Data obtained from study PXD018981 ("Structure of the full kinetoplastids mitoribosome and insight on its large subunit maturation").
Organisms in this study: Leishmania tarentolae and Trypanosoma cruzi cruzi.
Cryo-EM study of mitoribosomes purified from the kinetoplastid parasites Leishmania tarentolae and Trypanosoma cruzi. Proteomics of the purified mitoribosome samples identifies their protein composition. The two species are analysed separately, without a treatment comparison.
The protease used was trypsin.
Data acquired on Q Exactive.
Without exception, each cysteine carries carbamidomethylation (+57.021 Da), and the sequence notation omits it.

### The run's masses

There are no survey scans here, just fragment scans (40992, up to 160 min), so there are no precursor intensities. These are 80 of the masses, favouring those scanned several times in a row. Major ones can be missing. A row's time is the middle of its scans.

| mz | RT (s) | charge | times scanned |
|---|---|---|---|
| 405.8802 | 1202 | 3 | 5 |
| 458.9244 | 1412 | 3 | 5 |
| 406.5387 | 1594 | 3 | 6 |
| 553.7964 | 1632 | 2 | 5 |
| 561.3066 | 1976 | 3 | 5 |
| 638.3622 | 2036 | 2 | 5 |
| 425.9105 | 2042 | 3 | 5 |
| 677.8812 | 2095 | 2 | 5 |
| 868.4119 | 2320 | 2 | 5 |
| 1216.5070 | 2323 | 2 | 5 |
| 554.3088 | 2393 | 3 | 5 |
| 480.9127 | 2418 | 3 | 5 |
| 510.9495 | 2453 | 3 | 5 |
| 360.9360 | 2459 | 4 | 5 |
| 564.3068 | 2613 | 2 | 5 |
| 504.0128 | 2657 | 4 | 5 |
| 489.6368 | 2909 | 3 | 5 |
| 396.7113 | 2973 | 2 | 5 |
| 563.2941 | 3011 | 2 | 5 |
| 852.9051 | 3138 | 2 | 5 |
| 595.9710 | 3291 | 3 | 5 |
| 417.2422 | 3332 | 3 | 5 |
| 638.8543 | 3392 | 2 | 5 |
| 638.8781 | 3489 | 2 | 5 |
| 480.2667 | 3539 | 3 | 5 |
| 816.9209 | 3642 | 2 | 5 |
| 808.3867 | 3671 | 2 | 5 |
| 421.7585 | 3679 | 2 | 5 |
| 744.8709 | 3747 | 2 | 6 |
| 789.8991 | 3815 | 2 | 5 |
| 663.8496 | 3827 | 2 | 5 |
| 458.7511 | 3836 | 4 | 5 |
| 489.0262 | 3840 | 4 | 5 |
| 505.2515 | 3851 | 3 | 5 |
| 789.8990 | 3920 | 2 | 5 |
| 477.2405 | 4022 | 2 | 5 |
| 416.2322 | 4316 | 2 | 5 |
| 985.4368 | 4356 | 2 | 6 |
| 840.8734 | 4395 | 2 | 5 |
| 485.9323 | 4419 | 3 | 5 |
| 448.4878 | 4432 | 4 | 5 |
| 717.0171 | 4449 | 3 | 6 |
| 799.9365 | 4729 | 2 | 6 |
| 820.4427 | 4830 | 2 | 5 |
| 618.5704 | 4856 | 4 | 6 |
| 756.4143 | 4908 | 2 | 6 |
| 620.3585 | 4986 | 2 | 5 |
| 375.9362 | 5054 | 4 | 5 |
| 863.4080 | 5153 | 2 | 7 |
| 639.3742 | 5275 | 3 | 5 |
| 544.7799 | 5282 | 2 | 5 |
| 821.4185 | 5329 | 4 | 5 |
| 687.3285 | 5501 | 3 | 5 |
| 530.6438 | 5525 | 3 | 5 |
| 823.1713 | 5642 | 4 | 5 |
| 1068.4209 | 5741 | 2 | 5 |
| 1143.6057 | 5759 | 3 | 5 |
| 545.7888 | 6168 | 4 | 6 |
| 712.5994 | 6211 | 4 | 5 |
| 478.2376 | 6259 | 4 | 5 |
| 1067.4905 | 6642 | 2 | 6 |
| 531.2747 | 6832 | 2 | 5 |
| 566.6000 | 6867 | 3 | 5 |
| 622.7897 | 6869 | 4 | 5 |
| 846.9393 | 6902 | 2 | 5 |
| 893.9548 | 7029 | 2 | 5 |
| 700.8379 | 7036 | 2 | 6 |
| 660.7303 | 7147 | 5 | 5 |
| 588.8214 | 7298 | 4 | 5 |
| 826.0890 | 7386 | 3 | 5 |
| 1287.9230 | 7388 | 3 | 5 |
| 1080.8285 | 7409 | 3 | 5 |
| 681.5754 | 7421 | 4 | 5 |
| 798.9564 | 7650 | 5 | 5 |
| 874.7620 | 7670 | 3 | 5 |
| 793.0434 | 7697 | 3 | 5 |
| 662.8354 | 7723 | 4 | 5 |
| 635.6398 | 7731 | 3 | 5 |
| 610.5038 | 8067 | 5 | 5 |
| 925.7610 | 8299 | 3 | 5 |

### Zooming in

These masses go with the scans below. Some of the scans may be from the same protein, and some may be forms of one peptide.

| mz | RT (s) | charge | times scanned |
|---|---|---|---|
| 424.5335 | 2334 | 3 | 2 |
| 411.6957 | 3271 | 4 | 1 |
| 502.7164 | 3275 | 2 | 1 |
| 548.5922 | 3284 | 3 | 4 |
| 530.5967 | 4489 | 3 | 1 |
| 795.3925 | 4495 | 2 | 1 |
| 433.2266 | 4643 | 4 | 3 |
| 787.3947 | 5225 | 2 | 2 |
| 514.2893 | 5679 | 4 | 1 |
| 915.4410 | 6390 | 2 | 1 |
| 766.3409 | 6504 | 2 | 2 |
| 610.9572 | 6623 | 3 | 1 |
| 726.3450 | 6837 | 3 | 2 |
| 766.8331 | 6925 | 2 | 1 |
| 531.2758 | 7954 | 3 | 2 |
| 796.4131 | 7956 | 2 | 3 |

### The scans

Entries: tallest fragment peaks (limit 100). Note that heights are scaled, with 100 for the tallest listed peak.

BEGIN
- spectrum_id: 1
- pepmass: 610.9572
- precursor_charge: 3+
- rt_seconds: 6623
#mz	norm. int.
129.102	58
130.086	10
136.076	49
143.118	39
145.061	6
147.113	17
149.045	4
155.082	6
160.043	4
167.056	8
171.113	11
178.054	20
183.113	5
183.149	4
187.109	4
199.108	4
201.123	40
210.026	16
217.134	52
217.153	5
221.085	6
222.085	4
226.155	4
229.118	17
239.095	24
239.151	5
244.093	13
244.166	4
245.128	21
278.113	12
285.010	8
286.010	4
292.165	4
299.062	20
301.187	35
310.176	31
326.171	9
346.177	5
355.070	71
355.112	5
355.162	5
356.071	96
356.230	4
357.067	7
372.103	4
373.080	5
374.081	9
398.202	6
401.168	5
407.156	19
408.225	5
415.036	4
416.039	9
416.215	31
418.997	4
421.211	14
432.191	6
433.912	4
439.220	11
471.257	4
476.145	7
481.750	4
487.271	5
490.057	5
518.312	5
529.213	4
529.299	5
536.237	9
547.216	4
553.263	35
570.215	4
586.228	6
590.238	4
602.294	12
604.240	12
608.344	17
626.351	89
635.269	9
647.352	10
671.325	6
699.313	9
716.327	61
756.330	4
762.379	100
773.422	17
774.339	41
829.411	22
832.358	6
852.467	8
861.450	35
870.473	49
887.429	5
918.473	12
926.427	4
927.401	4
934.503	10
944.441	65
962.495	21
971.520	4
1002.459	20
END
Labelled peaks: 147.11 -> y1, 310.18 -> y2, 439.22 -> y3, 553.26 -> y4, 716.33 -> y5, 829.41 -> y6, 944.44 -> y7, 171.11 -> b2, 356.23 -> b4, 487.27 -> b5, 602.29 -> b6, 774.34 -> b8, 887.43 -> b9, 1002.46 -> b10, 129.10 -> y1-18, 130.09 -> y1-17, 292.17 -> y2-18, 421.21 -> y3-18, 536.24 -> y4-17, 926.43 -> y7-18, 699.31 -> b7-18, 756.33 -> b8-18, 143.12 -> a2, 401.17 -> internal DN(+0.98)GI, 407.16 -> internal YNE, 432.19 -> internal KGMD, 136.08 -> imm. Y
Proposed peptide: GLKGMDN(+0.98)GIDLYNEYK (0.98)
Protein: Uncharacterized protein (LtaPh_3618400, A0A640KW77)

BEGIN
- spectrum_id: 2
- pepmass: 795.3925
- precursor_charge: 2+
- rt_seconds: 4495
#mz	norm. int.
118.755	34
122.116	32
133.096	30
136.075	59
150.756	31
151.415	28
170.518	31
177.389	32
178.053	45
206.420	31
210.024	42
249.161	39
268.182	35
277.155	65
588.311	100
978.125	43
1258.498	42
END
Labelled peaks: 588.31 -> y6, 277.16 -> b2, 249.16 -> a2, 136.08 -> imm. Y
Proposed peptide: IYYTWM(+15.99)KPGSATR (0.60)
Protein: Uncharacterized protein (LtaPh_3618400, A0A640KW77), if the peptide is right

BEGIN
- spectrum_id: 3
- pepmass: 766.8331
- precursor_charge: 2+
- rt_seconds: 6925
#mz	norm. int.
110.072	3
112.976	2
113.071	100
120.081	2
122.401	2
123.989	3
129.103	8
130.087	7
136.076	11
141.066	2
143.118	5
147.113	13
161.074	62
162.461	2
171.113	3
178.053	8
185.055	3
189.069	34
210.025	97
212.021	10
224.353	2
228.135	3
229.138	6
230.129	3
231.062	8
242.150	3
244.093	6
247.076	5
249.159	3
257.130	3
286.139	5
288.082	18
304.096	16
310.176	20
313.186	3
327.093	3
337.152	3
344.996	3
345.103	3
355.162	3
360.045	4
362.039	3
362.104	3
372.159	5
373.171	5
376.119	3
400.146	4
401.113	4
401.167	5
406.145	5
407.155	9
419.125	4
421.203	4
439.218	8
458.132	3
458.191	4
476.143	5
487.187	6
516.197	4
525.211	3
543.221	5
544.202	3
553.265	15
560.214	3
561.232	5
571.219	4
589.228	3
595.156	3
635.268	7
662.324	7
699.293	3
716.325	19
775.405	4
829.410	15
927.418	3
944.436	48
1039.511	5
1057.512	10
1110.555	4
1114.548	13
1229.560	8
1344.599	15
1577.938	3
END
Compared with scan 1, the neutral mass is about 298.20 Da lighter. Recurring here: scan 1's y1, y2, y3, y4, y5, y6 and y7. Moved by the same mass: that scan's b5 to 189.07 (b2 here), b6 to 304.10 (b3 here), b8 to 476.14 (b5 here), b9 to 589.23 (b6 here).
Labelled peaks: 147.11 -> y1, 310.18 -> y2, 439.22 -> y3, 553.27 -> y4, 716.33 -> y5, 829.41 -> y6, 944.44 -> y7, 1057.51 -> y8, 1114.55 -> y9, 1229.56 -> y10, 1344.60 -> y11, 189.07 -> b2, 304.10 -> b3, 419.13 -> b4, 476.14 -> b5, 589.23 -> b6, 129.10 -> y1-18, 130.09 -> y1-17, 421.20 -> y3-18, 699.29 -> y5-17, 927.42 -> y7-17, 1039.51 -> y8-18, 401.11 -> b4-18, 458.13 -> b5-18, 571.22 -> b6-18, 161.07 -> a2, 561.23 -> a6, 143.12 -> internal GI-28, 171.11 -> internal GI, 231.06 -> internal DN(+0.98), 244.09 -> internal NE, 247.08 -> internal MD, 286.14 -> internal N(+0.98)GI, 288.08 -> internal DN(+0.98)G, 362.10 -> internal MDN(+0.98), 401.17 -> internal DN(+0.98)GI, 407.16 -> internal YNE, 136.08 -> imm. Y
Proposed peptide: GMDN(+0.98)GIDLYNEYK (0.99)
Protein: Uncharacterized protein (LtaPh_3618400, A0A640KW77)

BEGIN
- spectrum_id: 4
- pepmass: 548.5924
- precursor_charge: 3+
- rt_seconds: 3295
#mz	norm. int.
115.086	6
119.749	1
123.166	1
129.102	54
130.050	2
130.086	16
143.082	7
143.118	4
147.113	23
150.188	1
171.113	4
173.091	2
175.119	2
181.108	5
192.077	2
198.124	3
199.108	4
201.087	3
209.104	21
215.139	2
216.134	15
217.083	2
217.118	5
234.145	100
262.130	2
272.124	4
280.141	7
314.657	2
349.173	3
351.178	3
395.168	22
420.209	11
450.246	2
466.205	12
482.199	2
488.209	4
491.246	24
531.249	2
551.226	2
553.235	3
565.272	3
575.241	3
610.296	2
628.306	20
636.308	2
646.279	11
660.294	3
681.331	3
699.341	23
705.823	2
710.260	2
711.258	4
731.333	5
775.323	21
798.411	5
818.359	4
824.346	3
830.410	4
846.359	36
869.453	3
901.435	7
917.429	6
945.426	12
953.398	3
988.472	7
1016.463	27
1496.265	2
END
Labelled peaks: 147.11 -> y1, 234.15 -> y2, 349.17 -> y3, 420.21 -> y4, 491.25 -> y5, 628.31 -> y6, 314.66 -> y6(2+), 699.34 -> y7, 798.41 -> y8, 869.45 -> y9, 217.08 -> b2, 488.21 -> b4, 575.24 -> b5, 646.28 -> b6, 775.32 -> b7, 846.36 -> b8, 945.43 -> b9, 1016.46 -> b10, 705.82 -> b14(2+), 129.10 -> y1-18, 130.09 -> y1-17, 216.13 -> y2-18, 217.12 -> y2-17, 610.30 -> y6-18, 681.33 -> y7-18, 818.36 -> a8, 917.43 -> a9, 988.47 -> a10, 115.09 -> internal AA-28, 143.08 -> internal AA, 143.12 -> internal AV-28, 171.11 -> internal AV, 173.09 -> internal AE-28, 181.11 -> internal AH-28, 201.09 -> internal AE, 209.10 -> internal AH, 272.12 -> internal AEA, 280.14 -> internal AHA, 351.18 -> internal AHAA, 395.17 -> internal HAAD
Proposed peptide: DTRDSAEAVAHAADSK (0.99)
Protein: Uncharacterized protein (LtaPh_3618400, A0A640KW77)

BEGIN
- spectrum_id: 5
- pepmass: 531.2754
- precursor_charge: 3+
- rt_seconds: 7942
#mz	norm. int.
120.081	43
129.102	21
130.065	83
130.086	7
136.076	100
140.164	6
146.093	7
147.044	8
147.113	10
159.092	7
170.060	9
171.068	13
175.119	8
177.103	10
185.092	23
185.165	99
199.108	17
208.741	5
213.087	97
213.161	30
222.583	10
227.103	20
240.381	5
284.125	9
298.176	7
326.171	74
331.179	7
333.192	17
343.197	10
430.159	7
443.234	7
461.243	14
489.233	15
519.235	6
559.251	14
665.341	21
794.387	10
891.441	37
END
Labelled peaks: 147.11 -> y1, 333.19 -> y2, 665.34 -> y5, 794.39 -> y6, 891.44 -> y7, 213.16 -> b2, 129.10 -> y1-18, 130.09 -> y1-17, 519.24 -> y8-17(2+), 185.17 -> a2, 185.09 -> internal PD-28, 199.11 -> internal PE-28, 213.09 -> internal PD, 227.10 -> internal PE, 284.13 -> internal PEG, 326.17 -> internal PDL, 489.23 -> internal PDLY, 559.25 -> internal PEGFQ, 120.08 -> imm. F, 136.08 -> imm. Y, 159.09 -> imm. W
Proposed peptide: IVPDLYPEGFQWK (0.99)
Protein: Uncharacterized protein (LtaPh_3618400, A0A640KW77)

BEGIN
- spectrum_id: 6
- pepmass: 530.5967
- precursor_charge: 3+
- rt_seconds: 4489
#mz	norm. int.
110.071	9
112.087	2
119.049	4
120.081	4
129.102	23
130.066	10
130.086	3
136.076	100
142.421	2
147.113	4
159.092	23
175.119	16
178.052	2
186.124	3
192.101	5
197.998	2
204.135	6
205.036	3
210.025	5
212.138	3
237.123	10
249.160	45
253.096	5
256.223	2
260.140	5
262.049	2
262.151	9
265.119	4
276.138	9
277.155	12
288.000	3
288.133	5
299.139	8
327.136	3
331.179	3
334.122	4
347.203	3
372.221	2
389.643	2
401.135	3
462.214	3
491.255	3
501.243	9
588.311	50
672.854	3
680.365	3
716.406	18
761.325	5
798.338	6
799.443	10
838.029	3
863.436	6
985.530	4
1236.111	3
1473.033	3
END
Labelled peaks: 175.12 -> y1, 347.20 -> y3, 491.26 -> y5, 588.31 -> y6, 716.41 -> y7, 863.44 -> y8, 277.16 -> b2, 799.44 -> y8-64, 249.16 -> a2, 237.12 -> internal YT-28, 260.14 -> internal TW-28, 265.12 -> internal YT, 276.14 -> internal M(+15.99)K, 288.13 -> internal TW, 299.14 -> internal YY-28, 327.14 -> internal YY, 334.12 -> internal WM(+15.99), 462.21 -> internal WM(+15.99)K, 112.09 -> imm. R-17, 136.08 -> imm. Y, 159.09 -> imm. W
Proposed peptide: IYYTWM(+15.99)KPGSATR (0.99)
Protein: Uncharacterized protein (LtaPh_3618400, A0A640KW77)

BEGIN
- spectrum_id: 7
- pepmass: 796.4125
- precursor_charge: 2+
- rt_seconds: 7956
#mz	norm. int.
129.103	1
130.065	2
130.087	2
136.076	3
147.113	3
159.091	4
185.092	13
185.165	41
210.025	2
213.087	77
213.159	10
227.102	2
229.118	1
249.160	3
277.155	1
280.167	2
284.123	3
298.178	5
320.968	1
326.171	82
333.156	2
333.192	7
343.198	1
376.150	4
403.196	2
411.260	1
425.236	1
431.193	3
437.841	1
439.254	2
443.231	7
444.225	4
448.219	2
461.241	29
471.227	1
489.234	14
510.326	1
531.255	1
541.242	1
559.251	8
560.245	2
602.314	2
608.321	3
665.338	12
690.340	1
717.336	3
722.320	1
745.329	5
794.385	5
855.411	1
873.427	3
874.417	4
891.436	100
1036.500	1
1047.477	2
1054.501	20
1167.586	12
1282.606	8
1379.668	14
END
Same neutral mass as scan 5, in a different charge state and at about the same time. The peaks in common include scan 5's b2, y1, y2, y5, y6 and y7.
Labelled peaks: 147.11 -> y1, 333.19 -> y2, 608.32 -> y4, 665.34 -> y5, 794.39 -> y6, 891.44 -> y7, 1054.50 -> y8, 1167.59 -> y9, 1282.61 -> y10, 1379.67 -> y11, 690.34 -> y11(2+), 213.16 -> b2, 425.24 -> b4, 129.10 -> y1-18, 130.09 -> y1-17, 444.23 -> y3-17, 873.43 -> y7-18, 874.42 -> y7-17, 1036.50 -> y8-18, 185.17 -> a2, 185.09 -> internal PD-28, 213.09 -> internal PD, 227.10 -> internal PE, 229.12 -> internal DL, 249.16 -> internal LY-28, 277.16 -> internal LY, 284.12 -> internal PEG, 326.17 -> internal PDL, 333.16 -> internal GFQ, 431.19 -> internal PEGF, 489.23 -> internal PDLY, 559.25 -> internal PEGFQ, 745.33 -> internal PEGFQW, 136.08 -> imm. Y, 159.09 -> imm. W
Proposed peptide: IVPDLYPEGFQWK (0.99)
Protein: Uncharacterized protein (LtaPh_3618400, A0A640KW77)

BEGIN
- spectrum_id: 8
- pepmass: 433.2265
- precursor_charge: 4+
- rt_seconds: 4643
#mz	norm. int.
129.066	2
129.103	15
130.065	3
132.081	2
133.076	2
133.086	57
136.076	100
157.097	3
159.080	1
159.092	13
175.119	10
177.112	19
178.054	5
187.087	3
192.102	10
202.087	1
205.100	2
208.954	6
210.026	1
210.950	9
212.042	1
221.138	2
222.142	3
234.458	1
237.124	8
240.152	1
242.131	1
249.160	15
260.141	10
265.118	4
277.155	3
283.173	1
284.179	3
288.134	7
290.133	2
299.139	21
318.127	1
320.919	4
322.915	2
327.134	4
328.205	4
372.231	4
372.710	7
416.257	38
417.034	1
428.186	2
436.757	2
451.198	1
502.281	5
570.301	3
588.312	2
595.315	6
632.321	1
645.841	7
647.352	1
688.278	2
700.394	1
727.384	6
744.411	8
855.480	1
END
Labelled peaks: 175.12 -> y1, 744.41 -> y7, 372.71 -> y7(2+), 436.76 -> y8(2+), 502.28 -> y9(2+), 595.32 -> y10(2+), 645.84 -> y11(2+), 277.16 -> b2, 855.48 -> y8-17, 249.16 -> a2, 451.20 -> internal YTW, 570.30 -> internal PGSATR, 136.08 -> imm. Y, 159.09 -> imm. W
Proposed peptide: IYYTWMKPGSATRR (0.99)
Protein: Uncharacterized protein (LtaPh_3618400, A0A640KW77)

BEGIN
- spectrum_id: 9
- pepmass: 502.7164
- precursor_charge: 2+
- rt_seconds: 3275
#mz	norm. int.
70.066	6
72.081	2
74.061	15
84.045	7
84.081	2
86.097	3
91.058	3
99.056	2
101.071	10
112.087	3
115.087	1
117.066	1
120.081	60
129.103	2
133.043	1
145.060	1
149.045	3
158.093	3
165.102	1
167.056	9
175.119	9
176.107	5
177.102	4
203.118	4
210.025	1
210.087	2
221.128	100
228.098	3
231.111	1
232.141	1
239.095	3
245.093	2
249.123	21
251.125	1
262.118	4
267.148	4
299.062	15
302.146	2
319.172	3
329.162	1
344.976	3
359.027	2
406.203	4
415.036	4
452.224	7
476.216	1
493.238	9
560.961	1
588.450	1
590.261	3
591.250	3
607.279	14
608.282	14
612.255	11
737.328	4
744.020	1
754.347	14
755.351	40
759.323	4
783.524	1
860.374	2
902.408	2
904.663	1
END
Labelled peaks: 175.12 -> y1, 232.14 -> y2, 452.22 -> y4, 612.26 -> y5, 759.32 -> y6, 860.37 -> y7, 145.06 -> b2, 158.09 -> y1-17, 228.10 -> b3-18, 117.07 -> a2, 74.06 -> imm. T, 112.09 -> imm. R-17, 120.08 -> imm. F, 133.04 -> imm. C(cam)
Proposed peptide: GSTFCGYGR (0.99)
Protein: 60S ribosomal protein L27A/L29, putative (LtaPh_3538661, A0A640KZE2)
Probably mixed in: TFFNSSGSR, charge 2, m/z 501.74; its peaks: 249.12 -> b2, 319.17 -> y3, 406.20 -> y4, 493.24 -> y5, 607.28 -> y6, 754.35 -> y7

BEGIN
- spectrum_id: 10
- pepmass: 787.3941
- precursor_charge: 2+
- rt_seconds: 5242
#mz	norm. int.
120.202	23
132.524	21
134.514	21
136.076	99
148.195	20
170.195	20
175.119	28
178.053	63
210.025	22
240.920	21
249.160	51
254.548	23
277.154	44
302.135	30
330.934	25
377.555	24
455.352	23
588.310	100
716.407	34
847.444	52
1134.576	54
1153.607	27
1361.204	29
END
Against scan 6, the neutral mass is about 15.99 Da lighter. Recurring here: scan 6's b2, y1, y6 and y7. Shifted by that mass: scan 6's y8 to 847.44.
Labelled peaks: 175.12 -> y1, 588.31 -> y6, 716.41 -> y7, 847.44 -> y8, 1134.58 -> y10, 277.15 -> b2, 249.16 -> a2, 136.08 -> imm. Y
Proposed peptide: IYYTWMKPGSATR (0.99)
Protein: Uncharacterized protein (LtaPh_3618400, A0A640KW77)

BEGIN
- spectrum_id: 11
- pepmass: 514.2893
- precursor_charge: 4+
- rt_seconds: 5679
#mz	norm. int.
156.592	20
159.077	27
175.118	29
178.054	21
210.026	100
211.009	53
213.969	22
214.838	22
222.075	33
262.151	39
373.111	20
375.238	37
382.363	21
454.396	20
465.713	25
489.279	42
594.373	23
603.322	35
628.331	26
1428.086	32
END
Labelled peaks: 175.12 -> y1, 262.15 -> y2, 375.24 -> y3, 489.28 -> y4, 603.32 -> y5
Proposed peptide: KKNPMWKPTINLNNLSR (0.90)
Protein: 60S ribosomal protein L27A/L29, putative (LtaPh_3538661, A0A640KZE2)

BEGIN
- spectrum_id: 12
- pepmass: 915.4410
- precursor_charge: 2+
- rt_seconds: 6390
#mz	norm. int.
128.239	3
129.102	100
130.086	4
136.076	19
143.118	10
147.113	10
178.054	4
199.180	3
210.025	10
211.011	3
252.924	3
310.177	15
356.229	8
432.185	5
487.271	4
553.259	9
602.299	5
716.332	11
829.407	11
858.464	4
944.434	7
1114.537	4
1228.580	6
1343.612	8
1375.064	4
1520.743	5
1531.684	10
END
Compared with scan 1, this peptide measures about 0.98 Da lighter. Recurring here: that scan's b4, b5, b6, y1, y2, y4, y6 and y7.
Labelled peaks: 147.11 -> y1, 310.18 -> y2, 553.26 -> y4, 829.41 -> y6, 944.43 -> y7, 1228.58 -> y10, 1343.61 -> y11, 1531.68 -> y13, 356.23 -> b4, 487.27 -> b5, 602.30 -> b6, 716.33 -> b7, 129.10 -> y1-18, 130.09 -> y1-17, 143.12 -> a2, 136.08 -> imm. Y
Proposed peptide: GLKGMDNGIDLYNEYK (0.99)
Protein: Uncharacterized protein (LtaPh_3618400, A0A640KW77)

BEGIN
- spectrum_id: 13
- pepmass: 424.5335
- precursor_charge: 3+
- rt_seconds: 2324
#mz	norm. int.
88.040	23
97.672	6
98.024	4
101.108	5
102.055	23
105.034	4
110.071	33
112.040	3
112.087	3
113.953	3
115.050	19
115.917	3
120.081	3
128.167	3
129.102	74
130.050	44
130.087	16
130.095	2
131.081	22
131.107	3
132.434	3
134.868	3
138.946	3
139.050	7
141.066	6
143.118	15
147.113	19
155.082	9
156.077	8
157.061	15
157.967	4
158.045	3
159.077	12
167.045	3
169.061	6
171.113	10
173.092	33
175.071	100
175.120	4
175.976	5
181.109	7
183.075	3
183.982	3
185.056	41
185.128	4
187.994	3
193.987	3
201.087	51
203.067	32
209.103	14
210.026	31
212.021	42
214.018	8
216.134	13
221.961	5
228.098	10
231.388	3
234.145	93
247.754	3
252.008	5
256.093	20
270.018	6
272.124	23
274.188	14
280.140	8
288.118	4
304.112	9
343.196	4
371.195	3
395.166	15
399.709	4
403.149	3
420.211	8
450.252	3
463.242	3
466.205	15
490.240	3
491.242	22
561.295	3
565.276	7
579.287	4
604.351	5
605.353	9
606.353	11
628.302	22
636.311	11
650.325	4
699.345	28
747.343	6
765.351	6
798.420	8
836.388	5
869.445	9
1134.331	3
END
Compared with scan 4, this peptide measures about 372.18 Da lighter. Recurring here: that scan's y1, y2, y4, y5, y6, y7, y8 and y9. Moved by the same mass: scan 4's b5 to 203.07 (b2 here), b7 to 403.15 (b4 here).
Labelled peaks: 147.11 -> y1, 234.15 -> y2, 420.21 -> y4, 491.24 -> y5, 628.30 -> y6, 699.35 -> y7, 798.42 -> y8, 399.71 -> y8(2+), 869.45 -> y9, 203.07 -> b2, 403.15 -> b4, 129.10 -> y1-18, 130.09 -> y1-17, 216.13 -> y2-18, 185.06 -> b2-18, 256.09 -> b3-18, 88.04 -> a1, 175.07 -> a2, 272.12 -> internal AEA, 280.14 -> internal AHA, 288.12 -> internal SAE, 371.20 -> internal AEAV, 395.17 -> internal HAAD, 101.11 -> imm. K, 102.06 -> imm. E, 110.07 -> imm. H
Proposed peptide: DSAEAVAHAADSK (0.99)
Protein: Uncharacterized protein (LtaPh_3618400, A0A640KW77)

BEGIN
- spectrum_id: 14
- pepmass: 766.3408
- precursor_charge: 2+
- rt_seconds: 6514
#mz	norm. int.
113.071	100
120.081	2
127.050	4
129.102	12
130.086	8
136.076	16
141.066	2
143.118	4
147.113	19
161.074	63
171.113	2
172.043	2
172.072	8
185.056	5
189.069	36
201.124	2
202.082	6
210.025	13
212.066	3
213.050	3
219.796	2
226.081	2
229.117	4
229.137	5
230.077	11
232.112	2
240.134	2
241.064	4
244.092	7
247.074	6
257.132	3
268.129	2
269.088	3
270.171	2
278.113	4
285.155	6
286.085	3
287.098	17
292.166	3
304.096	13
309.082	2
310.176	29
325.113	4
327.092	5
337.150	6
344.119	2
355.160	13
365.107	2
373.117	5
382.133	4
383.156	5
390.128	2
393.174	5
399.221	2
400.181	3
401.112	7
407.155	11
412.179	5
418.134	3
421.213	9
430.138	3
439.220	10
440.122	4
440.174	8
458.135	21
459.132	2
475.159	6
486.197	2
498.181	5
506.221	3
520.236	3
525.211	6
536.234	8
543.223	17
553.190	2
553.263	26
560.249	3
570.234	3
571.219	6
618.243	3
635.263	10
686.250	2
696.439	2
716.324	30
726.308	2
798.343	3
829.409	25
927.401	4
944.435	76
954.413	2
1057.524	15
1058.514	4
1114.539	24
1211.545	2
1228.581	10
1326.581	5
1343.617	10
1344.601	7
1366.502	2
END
Against scan 3, the neutral mass is about 0.98 Da lighter. The peaks in common include scan 3's y2, y3, y4, y5, y6, y7, y8 and y9. Moved by the same mass: that scan's b4 to 418.13, b5 to 475.16, y10 to 1228.58, y11 to 1343.62.
Labelled peaks: 147.11 -> y1, 310.18 -> y2, 439.22 -> y3, 553.26 -> y4, 716.32 -> y5, 829.41 -> y6, 944.44 -> y7, 1057.52 -> y8, 1114.54 -> y9, 1228.58 -> y10, 1343.62 -> y11, 189.07 -> b2, 304.10 -> b3, 418.13 -> b4, 475.16 -> b5, 129.10 -> y1-18, 130.09 -> y1-17, 292.17 -> y2-18, 421.21 -> y3-18, 536.23 -> y4-17, 927.40 -> y7-17, 1326.58 -> y11-17, 286.09 -> b3-18, 401.11 -> b4-17, 458.14 -> b5-17, 570.23 -> b6-18, 571.22 -> b6-17, 686.25 -> b7-17, 798.34 -> b8-18, 161.07 -> a2, 143.12 -> internal GI-28, 171.11 -> internal GI, 172.07 -> internal NG, 201.12 -> internal ID-28, 202.08 -> internal DN-28, 226.08 -> internal NE-18, 229.12 -> internal ID, 230.08 -> internal DN, 244.09 -> internal NE, 247.07 -> internal MD, 278.11 -> internal YN, 285.16 -> internal NGI, 287.10 -> internal DNG, 399.22 -> internal GIDL, 400.18 -> internal DNGI, 407.16 -> internal YNE, 506.22 -> internal DLYN, 136.08 -> imm. Y
Proposed peptide: GMDNGIDLYNEYK (0.99)
Protein: Uncharacterized protein (LtaPh_3618400, A0A640KW77)

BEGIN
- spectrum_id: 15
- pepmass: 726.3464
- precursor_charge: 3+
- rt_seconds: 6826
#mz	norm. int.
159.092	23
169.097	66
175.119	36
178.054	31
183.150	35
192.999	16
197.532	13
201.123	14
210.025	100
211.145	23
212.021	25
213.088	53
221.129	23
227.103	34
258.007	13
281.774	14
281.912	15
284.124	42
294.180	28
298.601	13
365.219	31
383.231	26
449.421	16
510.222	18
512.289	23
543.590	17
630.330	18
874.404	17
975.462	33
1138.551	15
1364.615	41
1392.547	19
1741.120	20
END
Labelled peaks: no assignments
Proposed peptide: not identified

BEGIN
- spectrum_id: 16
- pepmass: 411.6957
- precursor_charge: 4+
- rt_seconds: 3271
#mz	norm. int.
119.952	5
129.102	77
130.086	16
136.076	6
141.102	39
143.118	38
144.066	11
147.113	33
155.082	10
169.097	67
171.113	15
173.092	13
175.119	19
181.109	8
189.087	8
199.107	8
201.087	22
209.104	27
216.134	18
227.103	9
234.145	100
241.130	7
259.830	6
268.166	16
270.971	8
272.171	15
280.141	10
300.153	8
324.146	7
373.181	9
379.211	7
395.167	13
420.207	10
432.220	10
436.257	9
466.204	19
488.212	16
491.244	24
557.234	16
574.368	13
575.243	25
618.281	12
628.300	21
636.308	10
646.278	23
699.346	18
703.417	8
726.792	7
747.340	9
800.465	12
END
Same neutral mass as scan 4, in a different charge state and at about the same time. Recurring here: that scan's b5, b6, y1, y2, y4, y5, y6 and y7.
Labelled peaks: 147.11 -> y1, 234.15 -> y2, 420.21 -> y4, 491.24 -> y5, 628.30 -> y6, 699.35 -> y7, 636.31 -> y13(2+), 373.18 -> b3, 488.21 -> b4, 575.24 -> b5, 646.28 -> b6, 129.10 -> y1-18, 130.09 -> y1-17, 216.13 -> y2-18, 557.23 -> b5-18, 189.09 -> a2, 618.28 -> a6, 280.14 -> internal AHA, 300.15 -> internal EAV, 379.21 -> internal AVAH, 395.17 -> internal HAAD
Proposed peptide: DTRDSAEAVAHAADSK (0.99)
Protein: Uncharacterized protein (LtaPh_3618400, A0A640KW77)
Probably mixed in: PAVPAPESAIKR, charge 3, m/z 412.57; its peaks: 169.10 -> b2, 175.12 -> y1, 268.17 -> b3, 436.26 -> b5, 574.37 -> y5, 800.47 -> y7

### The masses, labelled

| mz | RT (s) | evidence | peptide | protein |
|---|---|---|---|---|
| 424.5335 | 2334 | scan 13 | DSAEAVAHAADSK | Uncharacterized protein (A0A640KW77) |
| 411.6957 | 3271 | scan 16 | DTRDSAEAVAHAADSK | Uncharacterized protein (A0A640KW77) |
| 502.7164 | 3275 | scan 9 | GSTFCGYGR | 60S ribosomal protein L27A/L29, putative (A0A640KZE2) |
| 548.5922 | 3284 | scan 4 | DTRDSAEAVAHAADSK | Uncharacterized protein (A0A640KW77) |
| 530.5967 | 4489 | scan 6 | IYYTWM(+15.99)KPGSATR | Uncharacterized protein (A0A640KW77) |
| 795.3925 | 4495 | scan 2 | IYYTWM(+15.99)KPGSATR (uncertain) | Uncharacterized protein (A0A640KW77), if the peptide is right |
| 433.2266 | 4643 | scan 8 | IYYTWMKPGSATRR | Uncharacterized protein (A0A640KW77) |
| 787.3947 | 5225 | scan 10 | IYYTWMKPGSATR | Uncharacterized protein (A0A640KW77) |
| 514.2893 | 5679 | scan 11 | KKNPMWKPTINLNNLSR | 60S ribosomal protein L27A/L29, putative (A0A640KZE2) |
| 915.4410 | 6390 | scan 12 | GLKGMDNGIDLYNEYK | Uncharacterized protein (A0A640KW77) |
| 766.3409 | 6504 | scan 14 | GMDNGIDLYNEYK | Uncharacterized protein (A0A640KW77) |
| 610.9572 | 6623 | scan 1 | GLKGMDN(+0.98)GIDLYNEYK | Uncharacterized protein (A0A640KW77) |
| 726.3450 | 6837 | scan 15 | unlabelled | - |
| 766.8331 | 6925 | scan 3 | GMDN(+0.98)GIDLYNEYK | Uncharacterized protein (A0A640KW77) |
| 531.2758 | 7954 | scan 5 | IVPDLYPEGFQWK | Uncharacterized protein (A0A640KW77) |
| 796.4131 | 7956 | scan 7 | IVPDLYPEGFQWK | Uncharacterized protein (A0A640KW77) |

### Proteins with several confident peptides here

- Scans 1, 3, 4, 5, 6, 7, 8, 10, 12, 13, 14 and 16: 7 peptides of Uncharacterized protein (LtaPh_3618400, A0A640KW77). These scans cover residues 28-41 and 63-107 of its 431 residues. Scan 2 may belong here too.
- Scans 9 and 11: 2 peptides of 60S ribosomal protein L27A/L29, putative (LtaPh_3538661, A0A640KZE2). These scans cover residues 43-51 and 94-110 of its 175 residues.